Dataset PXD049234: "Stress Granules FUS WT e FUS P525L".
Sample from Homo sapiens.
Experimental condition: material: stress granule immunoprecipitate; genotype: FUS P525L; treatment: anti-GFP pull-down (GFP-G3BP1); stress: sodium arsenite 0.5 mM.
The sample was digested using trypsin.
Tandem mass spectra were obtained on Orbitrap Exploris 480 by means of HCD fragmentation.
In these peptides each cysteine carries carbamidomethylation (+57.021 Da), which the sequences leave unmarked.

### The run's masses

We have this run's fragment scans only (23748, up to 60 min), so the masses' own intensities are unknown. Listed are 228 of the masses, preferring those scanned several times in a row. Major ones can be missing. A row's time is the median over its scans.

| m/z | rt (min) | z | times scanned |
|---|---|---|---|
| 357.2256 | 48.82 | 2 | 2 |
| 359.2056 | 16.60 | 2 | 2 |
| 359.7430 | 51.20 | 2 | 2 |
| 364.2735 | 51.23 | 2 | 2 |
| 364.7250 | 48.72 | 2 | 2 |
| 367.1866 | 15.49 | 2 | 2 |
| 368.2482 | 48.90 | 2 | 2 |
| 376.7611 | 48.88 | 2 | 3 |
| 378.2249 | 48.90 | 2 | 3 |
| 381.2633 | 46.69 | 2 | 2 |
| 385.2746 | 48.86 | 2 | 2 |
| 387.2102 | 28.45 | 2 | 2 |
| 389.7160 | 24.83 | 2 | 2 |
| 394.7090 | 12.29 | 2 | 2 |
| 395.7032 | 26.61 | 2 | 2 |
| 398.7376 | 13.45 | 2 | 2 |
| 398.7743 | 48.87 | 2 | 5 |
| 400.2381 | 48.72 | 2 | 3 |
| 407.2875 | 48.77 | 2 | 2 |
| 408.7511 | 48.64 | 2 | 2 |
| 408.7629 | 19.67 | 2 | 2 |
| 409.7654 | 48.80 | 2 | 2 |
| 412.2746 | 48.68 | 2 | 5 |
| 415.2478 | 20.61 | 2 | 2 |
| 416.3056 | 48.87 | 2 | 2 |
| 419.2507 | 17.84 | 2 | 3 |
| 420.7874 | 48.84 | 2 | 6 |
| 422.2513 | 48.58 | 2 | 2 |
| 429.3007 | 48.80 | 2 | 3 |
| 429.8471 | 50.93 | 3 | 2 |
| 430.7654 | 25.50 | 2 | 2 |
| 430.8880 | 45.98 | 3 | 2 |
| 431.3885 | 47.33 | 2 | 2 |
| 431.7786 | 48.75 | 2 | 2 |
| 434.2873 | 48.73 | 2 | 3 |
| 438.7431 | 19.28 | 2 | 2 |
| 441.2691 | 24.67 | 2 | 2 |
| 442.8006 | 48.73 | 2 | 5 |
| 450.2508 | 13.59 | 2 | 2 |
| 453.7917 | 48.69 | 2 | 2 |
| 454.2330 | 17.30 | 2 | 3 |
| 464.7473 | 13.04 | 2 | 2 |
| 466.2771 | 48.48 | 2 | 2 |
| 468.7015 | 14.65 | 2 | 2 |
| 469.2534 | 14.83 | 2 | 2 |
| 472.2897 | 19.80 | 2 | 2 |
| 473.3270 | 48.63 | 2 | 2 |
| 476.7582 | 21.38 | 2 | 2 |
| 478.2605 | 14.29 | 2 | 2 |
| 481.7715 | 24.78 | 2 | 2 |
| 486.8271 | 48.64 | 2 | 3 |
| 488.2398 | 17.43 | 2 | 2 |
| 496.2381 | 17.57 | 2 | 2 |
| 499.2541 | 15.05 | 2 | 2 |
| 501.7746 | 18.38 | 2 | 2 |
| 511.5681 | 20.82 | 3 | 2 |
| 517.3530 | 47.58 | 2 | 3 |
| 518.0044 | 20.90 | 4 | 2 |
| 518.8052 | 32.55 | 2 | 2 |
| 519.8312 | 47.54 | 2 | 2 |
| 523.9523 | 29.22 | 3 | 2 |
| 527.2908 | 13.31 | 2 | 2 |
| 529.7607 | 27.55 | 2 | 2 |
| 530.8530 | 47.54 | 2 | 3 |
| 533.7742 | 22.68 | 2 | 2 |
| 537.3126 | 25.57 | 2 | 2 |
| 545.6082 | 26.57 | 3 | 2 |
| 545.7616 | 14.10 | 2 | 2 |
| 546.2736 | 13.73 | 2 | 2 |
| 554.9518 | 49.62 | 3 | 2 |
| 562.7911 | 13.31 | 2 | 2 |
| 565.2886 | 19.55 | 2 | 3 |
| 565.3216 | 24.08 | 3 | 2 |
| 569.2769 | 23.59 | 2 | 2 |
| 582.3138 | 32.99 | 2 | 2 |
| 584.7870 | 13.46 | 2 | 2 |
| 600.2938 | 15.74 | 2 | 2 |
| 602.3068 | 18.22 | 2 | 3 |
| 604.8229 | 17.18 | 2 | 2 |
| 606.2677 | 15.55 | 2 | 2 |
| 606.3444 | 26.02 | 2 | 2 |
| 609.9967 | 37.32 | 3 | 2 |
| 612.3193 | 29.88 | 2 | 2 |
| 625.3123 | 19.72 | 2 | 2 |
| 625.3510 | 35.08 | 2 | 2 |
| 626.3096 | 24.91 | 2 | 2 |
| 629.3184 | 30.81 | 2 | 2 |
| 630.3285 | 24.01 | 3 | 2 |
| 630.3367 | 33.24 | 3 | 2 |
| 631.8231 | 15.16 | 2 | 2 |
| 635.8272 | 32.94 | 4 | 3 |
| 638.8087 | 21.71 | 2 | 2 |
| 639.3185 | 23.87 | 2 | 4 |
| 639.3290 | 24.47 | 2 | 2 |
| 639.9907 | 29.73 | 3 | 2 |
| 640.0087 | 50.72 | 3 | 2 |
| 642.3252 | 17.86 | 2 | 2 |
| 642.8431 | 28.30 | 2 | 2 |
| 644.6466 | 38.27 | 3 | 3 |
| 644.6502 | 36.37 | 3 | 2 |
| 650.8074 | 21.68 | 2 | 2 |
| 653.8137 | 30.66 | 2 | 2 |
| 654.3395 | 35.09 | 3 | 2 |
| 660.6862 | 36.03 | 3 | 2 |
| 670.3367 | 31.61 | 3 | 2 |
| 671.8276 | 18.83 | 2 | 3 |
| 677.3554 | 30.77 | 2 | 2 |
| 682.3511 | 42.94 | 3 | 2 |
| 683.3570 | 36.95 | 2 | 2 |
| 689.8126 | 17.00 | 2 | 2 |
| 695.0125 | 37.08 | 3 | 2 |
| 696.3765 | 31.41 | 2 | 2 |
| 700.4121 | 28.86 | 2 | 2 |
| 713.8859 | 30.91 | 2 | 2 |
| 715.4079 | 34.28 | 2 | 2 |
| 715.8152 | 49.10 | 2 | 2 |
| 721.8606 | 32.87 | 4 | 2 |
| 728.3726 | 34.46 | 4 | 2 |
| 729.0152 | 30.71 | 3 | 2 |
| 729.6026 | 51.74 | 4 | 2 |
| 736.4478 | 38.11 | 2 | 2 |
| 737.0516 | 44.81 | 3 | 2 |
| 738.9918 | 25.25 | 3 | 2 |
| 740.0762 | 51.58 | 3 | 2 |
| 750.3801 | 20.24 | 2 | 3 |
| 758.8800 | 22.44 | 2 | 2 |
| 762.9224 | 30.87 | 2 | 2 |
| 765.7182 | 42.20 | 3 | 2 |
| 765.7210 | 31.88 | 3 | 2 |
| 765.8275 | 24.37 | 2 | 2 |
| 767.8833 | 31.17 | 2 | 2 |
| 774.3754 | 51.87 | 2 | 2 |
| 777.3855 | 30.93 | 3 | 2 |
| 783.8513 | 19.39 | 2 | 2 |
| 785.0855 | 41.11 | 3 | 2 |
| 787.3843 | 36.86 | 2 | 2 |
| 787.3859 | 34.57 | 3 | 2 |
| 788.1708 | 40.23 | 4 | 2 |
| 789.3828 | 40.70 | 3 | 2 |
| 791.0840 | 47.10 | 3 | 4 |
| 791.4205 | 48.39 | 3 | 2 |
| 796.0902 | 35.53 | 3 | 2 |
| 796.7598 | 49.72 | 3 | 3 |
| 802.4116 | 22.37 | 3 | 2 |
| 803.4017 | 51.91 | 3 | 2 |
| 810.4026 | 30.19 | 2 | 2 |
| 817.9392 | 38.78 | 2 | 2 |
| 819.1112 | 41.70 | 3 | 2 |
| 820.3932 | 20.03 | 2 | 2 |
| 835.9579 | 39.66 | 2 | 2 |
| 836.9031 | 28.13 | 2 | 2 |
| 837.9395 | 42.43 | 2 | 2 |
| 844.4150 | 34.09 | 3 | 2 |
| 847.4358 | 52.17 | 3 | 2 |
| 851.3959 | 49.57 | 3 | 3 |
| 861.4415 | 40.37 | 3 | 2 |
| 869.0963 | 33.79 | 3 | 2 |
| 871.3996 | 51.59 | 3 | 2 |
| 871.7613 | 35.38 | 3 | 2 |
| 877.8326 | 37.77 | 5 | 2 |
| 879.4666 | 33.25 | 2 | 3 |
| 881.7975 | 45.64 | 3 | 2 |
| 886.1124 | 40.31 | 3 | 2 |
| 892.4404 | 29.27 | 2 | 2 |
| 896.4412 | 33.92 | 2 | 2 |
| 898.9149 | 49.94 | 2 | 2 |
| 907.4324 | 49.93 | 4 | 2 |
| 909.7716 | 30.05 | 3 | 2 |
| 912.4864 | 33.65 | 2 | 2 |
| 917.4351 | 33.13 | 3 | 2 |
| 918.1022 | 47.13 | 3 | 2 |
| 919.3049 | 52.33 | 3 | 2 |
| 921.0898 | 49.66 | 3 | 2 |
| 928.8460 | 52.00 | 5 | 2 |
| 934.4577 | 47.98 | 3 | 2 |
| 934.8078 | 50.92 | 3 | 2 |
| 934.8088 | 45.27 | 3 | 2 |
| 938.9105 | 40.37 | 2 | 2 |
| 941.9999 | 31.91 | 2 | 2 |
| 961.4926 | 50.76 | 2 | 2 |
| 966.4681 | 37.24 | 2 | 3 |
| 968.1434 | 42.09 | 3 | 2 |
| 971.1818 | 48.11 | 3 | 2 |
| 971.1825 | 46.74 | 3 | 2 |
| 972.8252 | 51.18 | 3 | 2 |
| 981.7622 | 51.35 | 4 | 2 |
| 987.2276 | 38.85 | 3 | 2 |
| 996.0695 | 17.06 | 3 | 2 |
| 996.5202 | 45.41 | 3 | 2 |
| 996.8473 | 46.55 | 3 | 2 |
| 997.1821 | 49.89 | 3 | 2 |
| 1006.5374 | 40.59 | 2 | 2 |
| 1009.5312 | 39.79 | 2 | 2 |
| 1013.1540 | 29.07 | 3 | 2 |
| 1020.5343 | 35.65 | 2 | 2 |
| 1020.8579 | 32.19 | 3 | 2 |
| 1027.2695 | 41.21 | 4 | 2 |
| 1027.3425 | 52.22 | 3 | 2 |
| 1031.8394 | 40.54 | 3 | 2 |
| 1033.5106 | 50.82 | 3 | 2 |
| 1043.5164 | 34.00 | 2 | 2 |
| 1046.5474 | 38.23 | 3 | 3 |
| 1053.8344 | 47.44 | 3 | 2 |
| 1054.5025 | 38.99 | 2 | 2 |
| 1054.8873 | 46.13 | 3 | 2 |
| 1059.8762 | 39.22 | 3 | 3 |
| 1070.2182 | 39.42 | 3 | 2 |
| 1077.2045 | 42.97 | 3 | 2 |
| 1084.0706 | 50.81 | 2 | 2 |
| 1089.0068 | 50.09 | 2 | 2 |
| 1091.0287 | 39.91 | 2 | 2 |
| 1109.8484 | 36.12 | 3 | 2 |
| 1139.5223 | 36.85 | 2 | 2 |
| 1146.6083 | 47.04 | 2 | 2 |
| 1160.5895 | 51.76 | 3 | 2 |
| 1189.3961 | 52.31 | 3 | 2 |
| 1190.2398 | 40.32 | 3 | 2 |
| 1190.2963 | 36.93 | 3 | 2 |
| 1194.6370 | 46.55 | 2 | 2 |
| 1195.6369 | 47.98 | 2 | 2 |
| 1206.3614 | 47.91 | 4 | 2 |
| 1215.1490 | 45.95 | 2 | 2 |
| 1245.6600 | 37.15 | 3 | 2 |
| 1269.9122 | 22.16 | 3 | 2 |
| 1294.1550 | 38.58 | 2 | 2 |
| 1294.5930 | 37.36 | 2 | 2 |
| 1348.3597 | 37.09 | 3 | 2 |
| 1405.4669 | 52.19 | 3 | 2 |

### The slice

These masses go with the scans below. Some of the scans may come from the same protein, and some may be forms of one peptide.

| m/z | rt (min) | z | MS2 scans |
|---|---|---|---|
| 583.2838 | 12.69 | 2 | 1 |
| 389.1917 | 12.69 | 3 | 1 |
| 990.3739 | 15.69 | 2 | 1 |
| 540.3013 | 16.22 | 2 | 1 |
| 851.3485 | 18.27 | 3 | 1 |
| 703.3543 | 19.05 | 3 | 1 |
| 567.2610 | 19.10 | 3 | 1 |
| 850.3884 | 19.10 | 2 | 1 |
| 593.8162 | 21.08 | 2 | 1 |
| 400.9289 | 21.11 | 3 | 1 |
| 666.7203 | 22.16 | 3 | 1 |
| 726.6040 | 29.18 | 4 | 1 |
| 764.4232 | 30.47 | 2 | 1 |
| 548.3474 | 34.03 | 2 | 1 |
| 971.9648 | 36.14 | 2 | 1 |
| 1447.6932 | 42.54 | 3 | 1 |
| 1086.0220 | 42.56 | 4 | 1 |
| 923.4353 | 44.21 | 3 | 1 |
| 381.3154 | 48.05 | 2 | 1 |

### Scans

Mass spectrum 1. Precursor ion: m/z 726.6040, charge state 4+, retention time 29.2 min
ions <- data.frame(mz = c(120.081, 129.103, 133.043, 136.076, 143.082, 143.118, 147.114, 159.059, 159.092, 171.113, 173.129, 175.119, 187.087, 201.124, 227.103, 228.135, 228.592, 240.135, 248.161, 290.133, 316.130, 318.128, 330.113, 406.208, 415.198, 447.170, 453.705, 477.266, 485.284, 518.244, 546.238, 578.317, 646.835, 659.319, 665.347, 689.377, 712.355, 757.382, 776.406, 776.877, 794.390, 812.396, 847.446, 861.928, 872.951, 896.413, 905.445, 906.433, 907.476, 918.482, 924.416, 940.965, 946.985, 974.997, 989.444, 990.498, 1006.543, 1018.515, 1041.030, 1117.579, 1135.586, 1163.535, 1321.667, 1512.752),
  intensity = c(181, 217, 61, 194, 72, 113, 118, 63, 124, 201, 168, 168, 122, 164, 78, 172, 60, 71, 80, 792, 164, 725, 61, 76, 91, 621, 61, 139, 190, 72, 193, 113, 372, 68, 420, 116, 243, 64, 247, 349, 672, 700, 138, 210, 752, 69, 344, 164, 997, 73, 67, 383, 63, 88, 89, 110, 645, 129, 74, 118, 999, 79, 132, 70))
Fragment ions:
175.12 → y1 +R
646.84 → y10++
712.36 → y11++ +M
776.88 → y12++ +E
812.40 → y13++ +A
861.93 → y14++ +V
905.45 → y15++ +S
940.97 → y16++ +A
990.50 → y17++ +V
1041.03 → y18++ +T
171.11 → b2 +VA
924.42 → b8
1163.54 → b11-H2O
143.12 → a2
133.04 → imm C(cam)
136.08 → imm Y
Interpretation: VALSECYTVASVAEMPQNYRPHPQR (99%)
From: E3 ubiquitin/ISG15 ligase TRIM25 (TRIM25, Q14258)

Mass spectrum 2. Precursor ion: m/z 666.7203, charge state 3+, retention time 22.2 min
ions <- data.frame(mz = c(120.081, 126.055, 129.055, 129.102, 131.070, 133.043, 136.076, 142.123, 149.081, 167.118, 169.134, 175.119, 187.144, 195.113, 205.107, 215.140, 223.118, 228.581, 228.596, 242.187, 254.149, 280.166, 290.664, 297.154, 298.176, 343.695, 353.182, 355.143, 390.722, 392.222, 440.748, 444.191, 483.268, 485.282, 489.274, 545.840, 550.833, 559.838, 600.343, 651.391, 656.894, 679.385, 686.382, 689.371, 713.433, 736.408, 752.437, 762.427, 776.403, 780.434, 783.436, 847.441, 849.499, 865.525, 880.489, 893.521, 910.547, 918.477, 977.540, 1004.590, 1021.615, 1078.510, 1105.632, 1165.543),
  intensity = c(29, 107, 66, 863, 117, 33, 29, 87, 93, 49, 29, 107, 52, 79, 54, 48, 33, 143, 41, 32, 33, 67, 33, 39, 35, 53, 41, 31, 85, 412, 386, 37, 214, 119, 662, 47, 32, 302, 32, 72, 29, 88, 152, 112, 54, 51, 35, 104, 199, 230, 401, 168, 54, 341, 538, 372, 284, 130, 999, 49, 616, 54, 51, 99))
Fragment ions:
175.12 → y1 +R
686.38 → y6
343.70 → y6++
783.44 → y7 +P
392.22 → y7++
880.49 → y8 +P
440.75 → y8++
977.54 → y9 +P
489.27 → y9++
1105.63 → y10 +K
483.27 → b4
290.66 → b5++ +P
679.39 → b6 +V
780.43 → b7 +T
390.72 → b7++
893.52 → b8 +I
1021.62 → b9 +K
559.84 → b10++ +P
656.89 → b12++ +PP
762.43 → b7-H2O
1004.59 → b9-NH3
550.83 → b10-H2O++
651.39 → a6
752.44 → a7
865.53 → a8
167.12 → int PP-CO
187.14 → int TI-CO
195.11 → int PP
215.14 → int TI
242.19 → int IK
280.17 → int PVT-H2O
298.18 → int PVT
Interpretation: RTPQPVTIKPPPPEVVSR (99%)
From: Protein CASC3 (CASC3, O15234)

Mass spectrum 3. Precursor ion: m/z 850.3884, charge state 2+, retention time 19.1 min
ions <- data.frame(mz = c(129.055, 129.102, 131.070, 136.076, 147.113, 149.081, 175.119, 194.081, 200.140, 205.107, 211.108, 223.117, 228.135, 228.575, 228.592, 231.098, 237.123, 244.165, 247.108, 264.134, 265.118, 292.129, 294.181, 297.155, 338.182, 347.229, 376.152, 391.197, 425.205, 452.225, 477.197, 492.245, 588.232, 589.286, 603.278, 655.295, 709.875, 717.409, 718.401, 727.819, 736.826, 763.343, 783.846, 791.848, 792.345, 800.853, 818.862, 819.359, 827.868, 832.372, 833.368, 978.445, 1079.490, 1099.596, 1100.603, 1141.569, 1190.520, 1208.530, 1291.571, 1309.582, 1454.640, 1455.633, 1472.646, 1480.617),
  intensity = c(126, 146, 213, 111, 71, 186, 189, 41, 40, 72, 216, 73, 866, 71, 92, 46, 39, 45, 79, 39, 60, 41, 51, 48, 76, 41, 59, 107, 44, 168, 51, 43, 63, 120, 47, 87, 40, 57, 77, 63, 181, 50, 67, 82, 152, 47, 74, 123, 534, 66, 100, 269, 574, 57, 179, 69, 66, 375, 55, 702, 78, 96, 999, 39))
Fragment ions:
175.12 → y1 +R
338.18 → y2 +Y
452.23 → y3 +N
589.29 → y4 +H
425.21 → y6++ +PY
978.45 → y7 +E
1079.49 → y8 +T
1208.53 → y9 +E
1309.58 → y10 +T
655.30 → y10++
1472.65 → y11 +Y
736.83 → y11++
800.85 → y12++ +Q
228.14 → b2 +VQ
391.20 → b3 +Y
492.25 → b4 +T
832.37 → y6-NH3
1190.52 → y9-H2O
1291.57 → y10-H2O
1454.64 → y11-H2O
727.82 → y11-H2O++
791.85 → y12-H2O++
792.35 → y12-NH3++
211.11 → b2-NH3
603.28 → b5-H2O
833.37 → b7-H2O
200.14 → a2
231.10 → int TE
237.12 → int YT-CO
247.11 → int YT-H2O
264.13 → int QY-CO
265.12 → int YT
292.13 → int QY
136.08 → imm Y
1455.63 → y11-H2O isotope
Interpretation: VQYTETEPYHNYR (99%)
From: Zinc finger CCCH domain-containing protein 18 (ZC3H18, Q86VM9)

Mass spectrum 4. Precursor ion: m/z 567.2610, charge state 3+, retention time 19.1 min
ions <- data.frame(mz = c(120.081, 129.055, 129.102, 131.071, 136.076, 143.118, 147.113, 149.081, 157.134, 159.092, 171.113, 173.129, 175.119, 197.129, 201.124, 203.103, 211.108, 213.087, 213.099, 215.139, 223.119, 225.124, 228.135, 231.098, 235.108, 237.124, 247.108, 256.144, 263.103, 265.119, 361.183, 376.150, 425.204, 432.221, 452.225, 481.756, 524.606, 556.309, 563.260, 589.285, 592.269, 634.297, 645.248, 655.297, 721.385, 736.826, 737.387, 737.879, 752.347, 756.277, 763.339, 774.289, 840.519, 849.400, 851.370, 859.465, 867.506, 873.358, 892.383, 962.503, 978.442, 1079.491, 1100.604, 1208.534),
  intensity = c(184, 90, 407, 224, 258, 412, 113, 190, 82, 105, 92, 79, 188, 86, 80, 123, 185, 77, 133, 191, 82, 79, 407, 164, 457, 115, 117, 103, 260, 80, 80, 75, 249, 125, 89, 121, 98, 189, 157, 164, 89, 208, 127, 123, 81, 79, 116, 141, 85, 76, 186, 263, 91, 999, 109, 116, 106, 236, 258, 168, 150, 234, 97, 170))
The same neutral mass as scan 3, at another charge and at about the same time. The peaks in common include that scan's y3, y4, y6++, y7, y8, y9, y10++ and y11++.
Fragment ions:
175.12 → y1 +R
452.23 → y3 +NY
589.29 → y4 +H
752.35 → y5 +Y
849.40 → y6 +P
425.20 → y6++
978.44 → y7 +E
1079.49 → y8 +T
1208.53 → y9 +E
655.30 → y10++ +T
736.83 → y11++ +Y
228.14 → b2 +VQ
763.34 → b12++
211.11 → b2-NH3
136.08 → imm Y
Interpretation: VQYTETEPYHNYR (99%)
From: Zinc finger CCCH domain-containing protein 18 (ZC3H18, Q86VM9)

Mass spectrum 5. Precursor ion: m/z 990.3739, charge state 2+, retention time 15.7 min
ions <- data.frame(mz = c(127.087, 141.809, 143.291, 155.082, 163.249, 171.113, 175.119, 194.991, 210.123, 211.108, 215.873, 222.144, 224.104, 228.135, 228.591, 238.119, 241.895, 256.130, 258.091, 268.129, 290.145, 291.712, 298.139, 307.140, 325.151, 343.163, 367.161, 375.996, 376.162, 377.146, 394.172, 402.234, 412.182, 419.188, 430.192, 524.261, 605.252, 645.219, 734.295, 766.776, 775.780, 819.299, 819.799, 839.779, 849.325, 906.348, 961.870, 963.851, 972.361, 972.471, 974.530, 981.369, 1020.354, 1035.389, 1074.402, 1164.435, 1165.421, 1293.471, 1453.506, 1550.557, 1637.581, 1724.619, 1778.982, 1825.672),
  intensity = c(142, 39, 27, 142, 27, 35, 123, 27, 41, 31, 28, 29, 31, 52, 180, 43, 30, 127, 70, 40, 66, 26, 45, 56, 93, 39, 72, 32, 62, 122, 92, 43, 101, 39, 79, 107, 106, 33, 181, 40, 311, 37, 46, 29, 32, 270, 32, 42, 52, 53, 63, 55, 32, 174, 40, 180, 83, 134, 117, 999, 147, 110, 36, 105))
Fragment ions:
175.12 → y1 +R
290.15 → y2 +D
419.19 → y3 +E
605.25 → y5 +GE
734.30 → y6 +E
849.33 → y7 +D
906.35 → y8 +G
1035.39 → y9 +E
1164.44 → y10 +E
1293.47 → y11 +E
1453.51 → y12 +C
1550.56 → y13 +P
775.78 → y13++
1637.58 → y14 +S
819.30 → y14++
1724.62 → y15 +S
1825.67 → y16 +T
961.87 → y17++ +P
155.08 → b2 +GP
256.13 → b3 +T
343.16 → b4 +S
430.19 → b5 +S
1074.40 → b10
766.78 → y13-H2O++
238.12 → b3-H2O
325.15 → b4-H2O
412.18 → b5-H2O
127.09 → a2
228.14 → a3
981.37 → precursor-H2O++
258.09 → int PC
645.22 → int PCEEE
819.80 → y14++ isotope
Interpretation: GPTSSPCEEEGDEGEEDR (99%)
From: Zinc finger CCCH domain-containing protein 18 (ZC3H18, Q86VM9)

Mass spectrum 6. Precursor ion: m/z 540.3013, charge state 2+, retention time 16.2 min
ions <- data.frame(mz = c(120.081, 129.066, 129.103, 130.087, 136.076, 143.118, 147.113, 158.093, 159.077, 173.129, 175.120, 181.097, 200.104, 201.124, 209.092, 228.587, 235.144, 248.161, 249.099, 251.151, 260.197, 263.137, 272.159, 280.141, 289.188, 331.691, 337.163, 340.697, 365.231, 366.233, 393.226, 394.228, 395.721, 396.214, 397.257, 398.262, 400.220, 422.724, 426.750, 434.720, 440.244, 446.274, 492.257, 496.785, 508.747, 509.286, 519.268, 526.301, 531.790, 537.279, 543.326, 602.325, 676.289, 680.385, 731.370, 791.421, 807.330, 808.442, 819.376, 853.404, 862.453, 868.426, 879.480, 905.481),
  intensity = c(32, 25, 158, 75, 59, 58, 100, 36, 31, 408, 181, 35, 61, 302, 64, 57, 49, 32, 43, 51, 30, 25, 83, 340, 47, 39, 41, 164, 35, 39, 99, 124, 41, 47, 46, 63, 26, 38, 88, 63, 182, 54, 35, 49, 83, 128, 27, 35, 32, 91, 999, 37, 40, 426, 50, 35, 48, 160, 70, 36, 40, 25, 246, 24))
Fragment ions:
175.12 → y1 +R
446.27 → y4 +SAL
543.33 → y5 +P
680.39 → y6 +H
340.70 → y6++
808.44 → y7 +Q
879.48 → y8 +A
440.24 → y8++
496.79 → y9++ +L
201.12 → b2 +SL
272.16 → b3 +A
400.22 → b4 +Q
537.28 → b5 +H
905.48 → b9
158.09 → y1-NH3
526.30 → y5-NH3
331.69 → y6-H2O++
791.42 → y7-NH3
395.72 → y7-H2O++
396.21 → y7-NH3++
862.45 → y8-NH3
519.27 → b5-H2O
173.13 → a2
509.29 → a5
531.79 → precursor-NH3++
159.08 → int SA
200.10 → int AQ
337.16 → int AQH
Interpretation: SLAQHPSALR (99%)
From: Integrator complex assembly factor BRAT1 (BRAT1, Q6PJG6)

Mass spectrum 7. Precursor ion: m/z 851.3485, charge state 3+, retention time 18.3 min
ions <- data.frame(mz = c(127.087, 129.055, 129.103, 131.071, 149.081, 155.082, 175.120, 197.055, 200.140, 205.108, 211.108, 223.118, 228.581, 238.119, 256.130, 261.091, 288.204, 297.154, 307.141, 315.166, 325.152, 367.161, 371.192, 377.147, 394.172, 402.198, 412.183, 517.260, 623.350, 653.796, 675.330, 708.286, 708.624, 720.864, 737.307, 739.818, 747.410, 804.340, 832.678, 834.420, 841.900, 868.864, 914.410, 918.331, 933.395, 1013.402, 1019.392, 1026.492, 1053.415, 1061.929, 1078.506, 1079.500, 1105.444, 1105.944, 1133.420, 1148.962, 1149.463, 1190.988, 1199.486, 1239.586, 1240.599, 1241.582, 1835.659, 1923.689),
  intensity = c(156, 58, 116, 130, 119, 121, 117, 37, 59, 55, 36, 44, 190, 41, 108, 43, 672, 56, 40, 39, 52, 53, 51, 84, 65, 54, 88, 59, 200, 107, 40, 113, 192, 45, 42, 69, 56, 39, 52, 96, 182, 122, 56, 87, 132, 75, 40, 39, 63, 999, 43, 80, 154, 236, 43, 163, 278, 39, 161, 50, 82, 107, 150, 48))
Compared with scan 5, this peptide measures about 572.29 Da heavier. Recurring here: that scan's b2, b3 and y1. Moved by the same mass, divided by the ion's charge: that scan's y13++ to 1061.93 (y18++ here), y14++ to 1105.44 (y19++ here).
Fragment ions:
175.12 → y1 +R
288.20 → y2 +L
747.41 → y6
653.80 → y11++
739.82 → y13++ +GD
804.34 → y14++ +E
868.86 → y15++ +E
933.40 → y16++ +E
1013.40 → y17++ +C
1061.93 → y18++ +P
1105.44 → y19++ +S
1148.96 → y20++ +S
1199.49 → y21++ +T
155.08 → b2 +GP
256.13 → b3 +T
1053.42 → y18-NH3++
238.12 → b3-H2O
325.15 → b4-H2O
412.18 → b5-H2O
127.09 → a2
1105.94 → y19++ isotope
1149.46 → y20++ isotope
Interpretation: GPTSSPCEEEGDEGEEDRTSDLR (99%)
From: Zinc finger CCCH domain-containing protein 18 (ZC3H18, Q86VM9)

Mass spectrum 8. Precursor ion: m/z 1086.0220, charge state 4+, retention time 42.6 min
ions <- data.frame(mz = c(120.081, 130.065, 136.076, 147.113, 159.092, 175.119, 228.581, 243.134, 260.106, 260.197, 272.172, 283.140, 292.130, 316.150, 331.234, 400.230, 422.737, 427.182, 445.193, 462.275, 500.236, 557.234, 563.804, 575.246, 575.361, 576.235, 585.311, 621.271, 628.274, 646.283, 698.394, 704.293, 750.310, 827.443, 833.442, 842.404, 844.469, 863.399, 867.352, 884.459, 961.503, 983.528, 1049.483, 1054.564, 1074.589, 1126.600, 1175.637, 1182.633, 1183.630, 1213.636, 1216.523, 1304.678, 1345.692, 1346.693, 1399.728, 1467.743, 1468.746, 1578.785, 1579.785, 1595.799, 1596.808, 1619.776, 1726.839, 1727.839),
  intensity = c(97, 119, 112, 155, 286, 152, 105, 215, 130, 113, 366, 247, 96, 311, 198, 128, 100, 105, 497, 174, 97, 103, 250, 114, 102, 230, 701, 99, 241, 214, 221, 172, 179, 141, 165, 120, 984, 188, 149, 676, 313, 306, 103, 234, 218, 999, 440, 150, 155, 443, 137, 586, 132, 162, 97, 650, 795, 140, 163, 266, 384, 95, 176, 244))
Fragment ions:
175.12 → y1 +R
272.17 → y2 +P
400.23 → y3 +Q
844.47 → y7
422.74 → y7++
1126.60 → y10 +PGQ
563.80 → y10++
1213.64 → y11 +S
575.25 → b5
646.28 → b6 +A
842.40 → b8 +PV
827.44 → y7-NH3
557.23 → b5-H2O
628.27 → b6-H2O
283.14 → int PGQ
120.08 → imm F
159.09 → imm W
Interpretation: TGTWEAPVDSSTSGLEQDVAQLNIAEQNWSPGQPSFLQPR (90%)
From: Protein CASC3 (CASC3, O15234)
Further peaks fit a co-eluting peptide: AFMEAAEITDEDNSIAAMYQAVGELPQANR, charge 3, m/z 1085.83; its peaks: y5 585.31, b6 621.27, y6 698.39, b7 750.31, b8 863.40, y8 884.46, y9 983.53, y10 1054.56, y12 1345.69

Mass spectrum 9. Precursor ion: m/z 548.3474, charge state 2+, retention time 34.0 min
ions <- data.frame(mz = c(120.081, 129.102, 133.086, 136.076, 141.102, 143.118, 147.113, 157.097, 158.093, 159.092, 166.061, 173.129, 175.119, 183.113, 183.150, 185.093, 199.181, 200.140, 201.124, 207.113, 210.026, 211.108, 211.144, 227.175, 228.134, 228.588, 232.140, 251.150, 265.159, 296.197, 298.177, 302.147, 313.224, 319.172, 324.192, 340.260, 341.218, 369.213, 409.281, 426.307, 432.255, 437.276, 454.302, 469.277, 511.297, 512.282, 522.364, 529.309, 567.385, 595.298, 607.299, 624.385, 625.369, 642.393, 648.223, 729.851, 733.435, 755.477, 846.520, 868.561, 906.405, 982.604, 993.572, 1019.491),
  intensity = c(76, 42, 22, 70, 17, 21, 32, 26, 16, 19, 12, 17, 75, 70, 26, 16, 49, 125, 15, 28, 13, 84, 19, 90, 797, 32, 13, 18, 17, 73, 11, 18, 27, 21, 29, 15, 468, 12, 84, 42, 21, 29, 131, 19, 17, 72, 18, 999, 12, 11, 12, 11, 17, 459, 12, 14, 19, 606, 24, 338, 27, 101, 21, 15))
Fragment ions:
175.12 → y1 +R
232.14 → y2 +G
319.17 → y3 +S
432.26 → y4 +L
529.31 → y5 +P
265.16 → y5++
642.39 → y6 +I
755.48 → y7 +L
868.56 → y8 +I
982.60 → y9 +N
228.13 → b2 +IN
341.22 → b3 +I
454.30 → b4 +L
567.39 → b5 +I
158.09 → y1-NH3
302.15 → y3-NH3
511.30 → y5-H2O
512.28 → y5-NH3
624.39 → y6-H2O
625.37 → y6-NH3
211.11 → b2-NH3
324.19 → b3-NH3
437.28 → b4-NH3
200.14 → a2
313.22 → a3
426.31 → a4
173.13 → int LS-CO
183.11 → int LS-H2O
183.15 → int IP-CO
199.18 → int IL-CO
201.12 → int LS
211.14 → int IP
227.18 → int IL
298.18 → int PLS
340.26 → int ILI
Interpretation: INILIPLSGR (99%)
From: Chondroitin sulfate synthase 1 (CHSY1, Q86X52)

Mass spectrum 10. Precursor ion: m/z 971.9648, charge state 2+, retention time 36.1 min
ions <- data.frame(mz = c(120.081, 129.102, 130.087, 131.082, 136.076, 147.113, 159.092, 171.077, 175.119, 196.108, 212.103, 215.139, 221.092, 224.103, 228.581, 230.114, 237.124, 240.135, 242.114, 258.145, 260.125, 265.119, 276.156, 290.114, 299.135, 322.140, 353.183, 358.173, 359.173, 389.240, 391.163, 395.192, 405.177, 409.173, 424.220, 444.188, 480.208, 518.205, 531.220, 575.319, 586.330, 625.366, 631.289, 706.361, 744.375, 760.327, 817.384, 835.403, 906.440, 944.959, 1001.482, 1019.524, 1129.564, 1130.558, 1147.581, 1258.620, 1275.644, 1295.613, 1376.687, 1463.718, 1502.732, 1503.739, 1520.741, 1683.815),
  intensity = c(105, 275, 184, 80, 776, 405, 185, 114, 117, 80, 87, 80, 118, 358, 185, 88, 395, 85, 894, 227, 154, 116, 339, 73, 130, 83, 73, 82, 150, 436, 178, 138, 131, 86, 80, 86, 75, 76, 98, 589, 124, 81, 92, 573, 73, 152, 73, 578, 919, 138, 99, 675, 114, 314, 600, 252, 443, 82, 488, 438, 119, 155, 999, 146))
Fragment ions:
147.11 → y1 +K
276.16 → y2 +E
389.24 → y3 +L
575.32 → y4 +W
706.36 → y5 +M
835.40 → y6 +E
906.44 → y7 +A
1019.52 → y8 +L
1147.58 → y9 +Q
1275.64 → y10 +Q
1376.69 → y11 +T
1463.72 → y12 +S
1520.74 → y13 +G
1683.82 → y14 +Y
260.13 → b3 +AST
480.21 → b5 +YG
129.10 → y1-H2O
130.09 → y1-NH3
258.15 → y2-H2O
817.38 → y6-H2O
1129.56 → y9-H2O
1130.56 → y9-NH3
1258.62 → y10-NH3
1502.73 → y13-H2O
242.11 → b3-H2O
405.18 → b4-H2O
131.08 → a2
212.10 → int TQ-H2O
221.09 → int YG
230.11 → int TQ
237.12 → int TY-CO
265.12 → int TY
322.14 → int TYG
358.17 → int TQQ
409.17 → int STYG
518.21 → int AEMW
136.08 → imm Y
159.09 → imm W
1503.74 → y13-H2O isotope
Interpretation: ASTYGSTQQLAEMWLEK (99%)
From: Chondroitin sulfate synthase 1 (CHSY1, Q86X52)

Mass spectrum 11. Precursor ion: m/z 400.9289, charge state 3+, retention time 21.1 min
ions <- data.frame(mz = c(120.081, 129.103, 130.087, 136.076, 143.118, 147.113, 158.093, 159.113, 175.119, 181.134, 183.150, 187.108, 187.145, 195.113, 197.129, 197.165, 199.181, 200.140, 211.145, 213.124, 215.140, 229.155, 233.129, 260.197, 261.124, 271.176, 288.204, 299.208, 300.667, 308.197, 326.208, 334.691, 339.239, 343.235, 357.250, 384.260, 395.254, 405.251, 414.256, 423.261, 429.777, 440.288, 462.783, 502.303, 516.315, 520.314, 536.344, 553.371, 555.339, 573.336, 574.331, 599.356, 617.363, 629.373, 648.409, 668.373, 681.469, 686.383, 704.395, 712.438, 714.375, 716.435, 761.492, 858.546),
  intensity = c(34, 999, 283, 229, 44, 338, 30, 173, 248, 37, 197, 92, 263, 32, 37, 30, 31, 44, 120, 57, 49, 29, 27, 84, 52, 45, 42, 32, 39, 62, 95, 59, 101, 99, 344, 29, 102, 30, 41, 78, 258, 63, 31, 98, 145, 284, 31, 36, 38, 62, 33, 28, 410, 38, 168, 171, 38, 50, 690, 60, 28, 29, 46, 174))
Fragment ions:
147.11 → y1 +K
260.20 → y2 +L
357.25 → y3 +P
520.31 → y4 +Y
648.41 → y5 +K
761.49 → y6 +I
858.55 → y7 +P
429.78 → y7++
343.24 → b3 +KTI
440.29 → b4 +P
553.37 → b5 +I
681.47 → b6 +K
129.10 → y1-H2O
130.09 → y1-NH3
339.24 → y3-H2O
502.30 → y4-H2O
213.12 → b2-NH3
326.21 → b3-NH3
423.26 → b4-NH3
536.34 → b5-NH3
414.26 → b7-NH3++
462.78 → b8-NH3++
395.25 → precursor-NH3+++
405.25 → int IKY
599.36 → int PIKYP
712.44 → int PIKYPL
136.08 → imm Y
Interpretation: KTIPIKYPLK (99%)
From: Isoleucine--tRNA ligase, cytoplasmic (IARS1, P41252)

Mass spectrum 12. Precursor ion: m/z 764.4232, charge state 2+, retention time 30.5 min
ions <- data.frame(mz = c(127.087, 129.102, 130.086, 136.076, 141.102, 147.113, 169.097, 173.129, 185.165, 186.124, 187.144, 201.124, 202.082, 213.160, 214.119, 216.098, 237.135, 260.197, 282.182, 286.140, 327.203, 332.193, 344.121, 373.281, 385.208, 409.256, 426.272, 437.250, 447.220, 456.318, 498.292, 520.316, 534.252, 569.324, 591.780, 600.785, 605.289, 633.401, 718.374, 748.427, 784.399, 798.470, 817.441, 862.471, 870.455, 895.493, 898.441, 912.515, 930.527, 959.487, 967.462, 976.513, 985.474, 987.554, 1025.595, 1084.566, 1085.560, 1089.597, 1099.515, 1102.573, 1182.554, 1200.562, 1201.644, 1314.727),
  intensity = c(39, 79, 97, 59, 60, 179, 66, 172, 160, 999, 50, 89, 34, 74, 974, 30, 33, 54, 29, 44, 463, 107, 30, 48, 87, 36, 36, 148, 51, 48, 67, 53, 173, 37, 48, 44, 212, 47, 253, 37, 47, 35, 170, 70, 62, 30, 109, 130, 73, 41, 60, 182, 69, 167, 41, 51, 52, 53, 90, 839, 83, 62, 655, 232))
Fragment ions:
147.11 → y1 +K
332.19 → y3 +GQ
447.22 → y4 +D
534.25 → y5 +S
605.29 → y6 +A
718.37 → y7 +L
817.44 → y8 +V
930.53 → y9 +L
987.55 → y10 +G
1102.57 → y11 +N(deam)
1201.64 → y12 +V
1314.73 → y13 +I
214.12 → b2 +NV
327.20 → b3 +I
426.27 → b4 +V
129.10 → y1-H2O
130.09 → y1-NH3
912.52 → y9-H2O
1084.57 → y11-H2O
186.12 → a2
185.17 → int VI-CO
213.16 → int VI
286.14 → int N(deam)GL
385.21 → int IVN(deam)G
1085.56 → y11-H2O isotope
Interpretation: NVIVN(deam)GLVLASDGQK (99%)
From: Isoleucine--tRNA ligase, cytoplasmic (IARS1, P41252)

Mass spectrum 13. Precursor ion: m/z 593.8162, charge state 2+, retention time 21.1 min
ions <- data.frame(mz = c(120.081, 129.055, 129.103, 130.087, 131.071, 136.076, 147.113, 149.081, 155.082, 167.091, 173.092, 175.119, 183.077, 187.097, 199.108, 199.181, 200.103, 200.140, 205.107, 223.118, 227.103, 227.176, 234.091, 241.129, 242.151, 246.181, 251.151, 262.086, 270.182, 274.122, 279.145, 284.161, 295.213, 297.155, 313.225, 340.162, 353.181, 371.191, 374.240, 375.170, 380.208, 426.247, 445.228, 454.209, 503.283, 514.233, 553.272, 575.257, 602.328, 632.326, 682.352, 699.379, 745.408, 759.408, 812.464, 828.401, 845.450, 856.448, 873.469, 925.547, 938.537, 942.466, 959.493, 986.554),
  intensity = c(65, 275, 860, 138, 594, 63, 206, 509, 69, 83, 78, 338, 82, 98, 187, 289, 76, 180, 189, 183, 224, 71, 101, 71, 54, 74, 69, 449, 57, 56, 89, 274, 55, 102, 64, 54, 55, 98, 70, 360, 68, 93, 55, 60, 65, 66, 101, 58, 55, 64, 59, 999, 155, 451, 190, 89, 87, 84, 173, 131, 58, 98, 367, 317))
Fragment ions:
147.11 → y1 +K
246.18 → y2 +V
602.33 → y5 +NQN
699.38 → y6 +P
812.46 → y7 +I
925.55 → y8 +L
262.09 → b2 +TC
375.17 → b3 +L
129.10 → y1-H2O
130.09 → y1-NH3
682.35 → y6-NH3
234.09 → a2
340.16 → int PNQ
454.21 → int PNQN
553.27 → int PNQNV
Interpretation: TCLIPNQNVK (99%)
From: Chondroitin sulfate synthase 1 (CHSY1, Q86X52)

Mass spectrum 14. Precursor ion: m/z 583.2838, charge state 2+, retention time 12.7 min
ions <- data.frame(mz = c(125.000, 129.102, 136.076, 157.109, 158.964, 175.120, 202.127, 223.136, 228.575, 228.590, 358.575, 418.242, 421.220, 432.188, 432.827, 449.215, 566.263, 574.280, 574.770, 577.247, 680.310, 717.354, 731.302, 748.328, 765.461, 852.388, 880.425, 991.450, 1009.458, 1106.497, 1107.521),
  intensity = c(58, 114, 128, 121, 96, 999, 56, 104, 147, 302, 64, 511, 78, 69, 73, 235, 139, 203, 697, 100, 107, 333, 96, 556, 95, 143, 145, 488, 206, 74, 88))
Fragment ions:
175.12 → y1 +R
418.24 → y3 +KD
717.35 → y6 +PSD
1009.46 → y8 +YE
449.22 → b3 +RYE
748.33 → b6 +PSD
991.45 → b8 +KD
157.11 → y1-H2O
432.19 → b3-NH3
731.30 → b6-NH3
421.22 → a3
574.28 → precursor-H2O++
574.77 → precursor-NH3++
136.08 → imm Y
Interpretation: RYEPSDKDR (98%)
From: Zinc finger CCCH domain-containing protein 18 (ZC3H18, Q86VM9)

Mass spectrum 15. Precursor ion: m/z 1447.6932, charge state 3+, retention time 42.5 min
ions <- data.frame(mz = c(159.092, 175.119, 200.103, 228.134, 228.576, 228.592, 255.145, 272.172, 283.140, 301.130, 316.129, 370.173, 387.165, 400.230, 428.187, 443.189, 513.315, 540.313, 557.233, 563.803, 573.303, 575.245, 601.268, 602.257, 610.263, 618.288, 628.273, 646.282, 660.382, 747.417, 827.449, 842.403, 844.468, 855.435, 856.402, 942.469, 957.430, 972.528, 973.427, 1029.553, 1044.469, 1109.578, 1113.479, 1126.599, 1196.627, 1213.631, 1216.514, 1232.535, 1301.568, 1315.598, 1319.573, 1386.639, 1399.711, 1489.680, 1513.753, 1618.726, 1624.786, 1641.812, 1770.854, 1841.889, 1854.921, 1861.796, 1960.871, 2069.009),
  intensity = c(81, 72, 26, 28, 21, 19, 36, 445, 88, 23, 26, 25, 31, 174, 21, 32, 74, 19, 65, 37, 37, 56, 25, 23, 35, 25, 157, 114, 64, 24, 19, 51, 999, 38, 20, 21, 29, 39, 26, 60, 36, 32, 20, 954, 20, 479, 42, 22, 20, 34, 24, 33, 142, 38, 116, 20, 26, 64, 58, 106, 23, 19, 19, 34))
Same neutral mass as scan 8, in a different charge state and at about the same time. Shared peaks include scan 8's b8, y1, y2, y3, y7, y10, y10++ and y11.
Fragment ions:
175.12 → y1 +R
272.17 → y2 +P
400.23 → y3 +Q
513.32 → y4 +L
660.38 → y5 +F
747.42 → y6 +S
844.47 → y7 +P
972.53 → y8 +Q
1029.55 → y9 +G
1126.60 → y10 +P
563.80 → y10++
1213.63 → y11 +S
1399.71 → y12 +W
1513.75 → y13 +N
1641.81 → y14 +Q
1770.85 → y15 +E
1841.89 → y16 +A
2069.01 → y18 +NI
575.25 → b5
646.28 → b6 +A
842.40 → b8 +PV
957.43 → b9 +D
1044.47 → b10 +S
1232.54 → b12 +ST
1319.57 → b13 +S
1489.68 → b15 +GL
1618.73 → b16 +E
1861.80 → b18 +QD
1960.87 → b19 +V
255.15 → y2-NH3
1109.58 → y10-NH3
1624.79 → y14-NH3
557.23 → b5-H2O
628.27 → b6-H2O
1113.48 → b11-H2O
1301.57 → b13-H2O
618.29 → a6
200.10 → int AQ
228.13 → int LN
283.14 → int PGQ
301.13 → int NW
316.13 → int WE
370.17 → int SPGQ
387.17 → int WEA
443.19 → int AEQN
573.30 → int PSFLQ
159.09 → imm W
Interpretation: TGTWEAPVDSSTSGLEQDVAQLNIAEQNWSPGQPSFLQPR (99%)
From: Protein CASC3 (CASC3, O15234)

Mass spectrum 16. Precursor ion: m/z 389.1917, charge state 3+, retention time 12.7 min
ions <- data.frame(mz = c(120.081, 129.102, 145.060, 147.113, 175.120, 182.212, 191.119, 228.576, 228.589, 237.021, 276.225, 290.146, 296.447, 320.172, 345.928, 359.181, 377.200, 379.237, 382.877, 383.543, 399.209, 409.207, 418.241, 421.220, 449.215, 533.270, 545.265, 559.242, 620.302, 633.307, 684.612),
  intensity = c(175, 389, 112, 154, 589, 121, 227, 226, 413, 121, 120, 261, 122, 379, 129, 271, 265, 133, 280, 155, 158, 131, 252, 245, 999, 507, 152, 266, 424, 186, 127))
The same neutral mass as scan 14, at another charge and at about the same time. The peaks in common include that scan's b3, y1 and y3.
Fragment ions:
175.12 → y1 +R
290.15 → y2 +D
418.24 → y3 +K
533.27 → y4 +D
620.30 → y5 +S
359.18 → y6++ +P
320.17 → b2 +RY
449.22 → b3 +E
633.31 → b5 +PS
421.22 → a3
Interpretation: RYEPSDKDR (99%)
From: Zinc finger CCCH domain-containing protein 18 (ZC3H18, Q86VM9)

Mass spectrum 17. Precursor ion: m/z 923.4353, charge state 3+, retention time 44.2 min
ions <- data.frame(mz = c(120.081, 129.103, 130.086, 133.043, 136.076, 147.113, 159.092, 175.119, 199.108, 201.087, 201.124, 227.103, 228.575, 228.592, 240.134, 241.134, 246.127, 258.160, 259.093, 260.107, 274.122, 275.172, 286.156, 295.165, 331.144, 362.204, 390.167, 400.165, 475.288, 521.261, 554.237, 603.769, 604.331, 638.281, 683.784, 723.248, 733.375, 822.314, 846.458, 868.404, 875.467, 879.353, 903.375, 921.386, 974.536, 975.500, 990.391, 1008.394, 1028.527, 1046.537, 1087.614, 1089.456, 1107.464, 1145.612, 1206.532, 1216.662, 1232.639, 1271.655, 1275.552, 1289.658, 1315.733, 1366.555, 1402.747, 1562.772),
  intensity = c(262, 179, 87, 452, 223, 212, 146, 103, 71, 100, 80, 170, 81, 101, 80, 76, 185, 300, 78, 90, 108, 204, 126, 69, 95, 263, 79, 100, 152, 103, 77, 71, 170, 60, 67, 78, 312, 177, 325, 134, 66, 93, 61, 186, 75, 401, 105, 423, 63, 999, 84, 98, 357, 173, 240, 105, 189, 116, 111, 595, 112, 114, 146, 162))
Fragment ions:
147.11 → y1 +K
275.17 → y3 +GA
362.20 → y4 +S
475.29 → y5 +L
604.33 → y6 +E
733.38 → y7 +E
846.46 → y8 +L
975.50 → y9 +E
1046.54 → y10 +A
1145.61 → y11 +V
1232.64 → y12 +S
1289.66 → y13 +G
1402.75 → y14 +I
1562.77 → y15 +C
286.16 → b2 +WV
879.35 → b7
1008.39 → b8 +E
1107.46 → b9 +V
1206.53 → b10 +V
1366.56 → b11 +C
129.10 → y1-H2O
130.09 → y1-NH3
201.12 → y2-NH3
1028.53 → y10-H2O
1271.66 → y13-H2O
990.39 → b8-H2O
1089.46 → b9-H2O
258.16 → a2
201.09 → int AE
246.13 → int CI-CO
259.09 → int EE
260.11 → int VC
274.12 → int CI
331.14 → int CIG
120.08 → imm F
133.04 → imm C(cam)
159.09 → imm W
Interpretation: WVSDDFEEVVCIGSVAELEELSGAK (99%)
From: Isoleucine--tRNA ligase, cytoplasmic (IARS1, P41252)

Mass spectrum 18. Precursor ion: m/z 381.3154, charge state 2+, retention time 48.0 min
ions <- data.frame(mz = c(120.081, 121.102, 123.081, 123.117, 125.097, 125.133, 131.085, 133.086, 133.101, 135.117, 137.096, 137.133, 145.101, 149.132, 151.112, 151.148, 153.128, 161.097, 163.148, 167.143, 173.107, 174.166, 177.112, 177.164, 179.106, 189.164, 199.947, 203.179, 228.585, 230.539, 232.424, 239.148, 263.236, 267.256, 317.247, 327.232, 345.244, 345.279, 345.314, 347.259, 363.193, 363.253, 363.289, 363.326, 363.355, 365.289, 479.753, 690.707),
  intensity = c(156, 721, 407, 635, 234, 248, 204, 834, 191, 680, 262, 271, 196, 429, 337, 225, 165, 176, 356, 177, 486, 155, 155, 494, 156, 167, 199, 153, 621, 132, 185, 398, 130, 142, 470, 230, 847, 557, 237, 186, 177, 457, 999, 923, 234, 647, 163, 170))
Fragment ions: no ion series assigned
Interpretation: unidentified

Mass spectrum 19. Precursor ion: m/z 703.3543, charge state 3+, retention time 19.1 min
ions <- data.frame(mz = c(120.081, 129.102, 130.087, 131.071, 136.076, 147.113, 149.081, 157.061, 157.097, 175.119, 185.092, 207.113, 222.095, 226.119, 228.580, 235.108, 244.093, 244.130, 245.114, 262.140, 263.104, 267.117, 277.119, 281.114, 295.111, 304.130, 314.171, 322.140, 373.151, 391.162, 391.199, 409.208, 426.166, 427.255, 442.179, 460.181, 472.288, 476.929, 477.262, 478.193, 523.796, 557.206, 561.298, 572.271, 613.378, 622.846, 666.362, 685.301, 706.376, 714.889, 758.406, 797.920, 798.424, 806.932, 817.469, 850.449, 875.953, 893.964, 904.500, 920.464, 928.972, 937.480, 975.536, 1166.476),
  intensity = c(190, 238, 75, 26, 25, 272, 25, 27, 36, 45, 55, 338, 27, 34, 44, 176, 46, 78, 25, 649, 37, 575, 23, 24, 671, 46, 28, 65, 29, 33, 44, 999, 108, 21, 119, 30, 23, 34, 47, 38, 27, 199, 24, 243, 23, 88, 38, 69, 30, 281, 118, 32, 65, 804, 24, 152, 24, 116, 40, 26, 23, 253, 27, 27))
Fragment ions:
175.12 → y1 +R
472.29 → y4 +PSI
523.80 → y9++
622.85 → y11++ +PT
666.36 → y12++ +S
714.89 → y13++ +P
758.41 → y14++ +S
806.93 → y15++ +P
850.45 → y16++ +S
893.96 → y17++ +S
937.48 → y18++ +S
235.11 → b2 +SF
322.14 → b3 +S
706.38 → y13-NH3++
797.92 → y15-H2O++
798.42 → y15-NH3++
928.97 → y18-NH3++
304.13 → b3-H2O
391.16 → b4-H2O
478.19 → b5-H2O
207.11 → a2
120.08 → imm F
Interpretation: SFSSSPSPSPTPSPHRPSIR (99%)
From: Zinc finger CCCH domain-containing protein 18 (ZC3H18, Q86VM9)

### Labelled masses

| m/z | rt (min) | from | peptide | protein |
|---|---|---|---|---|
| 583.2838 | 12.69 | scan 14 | RYEPSDKDR | ZC3H18 |
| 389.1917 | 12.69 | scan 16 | RYEPSDKDR | ZC3H18 |
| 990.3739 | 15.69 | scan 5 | GPTSSPCEEEGDEGEEDR | ZC3H18 |
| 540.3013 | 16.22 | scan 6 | SLAQHPSALR | BRAT1 |
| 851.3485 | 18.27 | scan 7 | GPTSSPCEEEGDEGEEDRTSDLR | ZC3H18 |
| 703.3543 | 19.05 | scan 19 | SFSSSPSPSPTPSPHRPSIR | ZC3H18 |
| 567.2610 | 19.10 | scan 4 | VQYTETEPYHNYR | ZC3H18 |
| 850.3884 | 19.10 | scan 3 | VQYTETEPYHNYR | ZC3H18 |
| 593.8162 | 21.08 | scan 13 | TCLIPNQNVK | CHSY1 |
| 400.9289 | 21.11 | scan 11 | KTIPIKYPLK | IARS1 |
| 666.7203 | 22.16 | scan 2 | RTPQPVTIKPPPPEVVSR | CASC3 |
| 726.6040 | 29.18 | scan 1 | VALSECYTVASVAEMPQNYRPHPQR | TRIM25 |
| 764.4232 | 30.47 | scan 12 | NVIVN(deam)GLVLASDGQK | IARS1 |
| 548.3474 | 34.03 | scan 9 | INILIPLSGR | CHSY1 |
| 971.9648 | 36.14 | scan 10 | ASTYGSTQQLAEMWLEK | CHSY1 |
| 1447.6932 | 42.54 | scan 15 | TGTWEAPVDSSTSGLEQDVAQLNIAEQNWSPGQPSFLQPR | CASC3 |
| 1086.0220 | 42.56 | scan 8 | TGTWEAPVDSSTSGLEQDVAQLNIAEQNWSPGQPSFLQPR | CASC3 |
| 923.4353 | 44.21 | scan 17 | WVSDDFEEVVCIGSVAELEELSGAK | IARS1 |
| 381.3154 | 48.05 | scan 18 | unassigned | - |

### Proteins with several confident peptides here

- Scans 2, 8 and 15: 2 peptides of Protein CASC3 (CASC3, O15234). These scans cover residues 448-487 and 683-700 of its 703 residues.
- Scans 3, 4, 5, 7, 14, 16 and 19: 5 peptides of Zinc finger CCCH domain-containing protein 18 (ZC3H18, Q86VM9). These scans cover residues 91-113, 390-402, 601-620 and 832-840 of its 953 residues.
- Scans 9, 10 and 13: 3 peptides of Chondroitin sulfate synthase 1 (CHSY1, Q86X52). These scans cover residues 534-543, 557-566 and 768-784 of its 802 residues.
- Scans 11, 12 and 17: 3 peptides of Isoleucine--tRNA ligase, cytoplasmic (IARS1, P41252). These scans cover residues 470-494, 586-600 and 839-848 of its 1262 residues.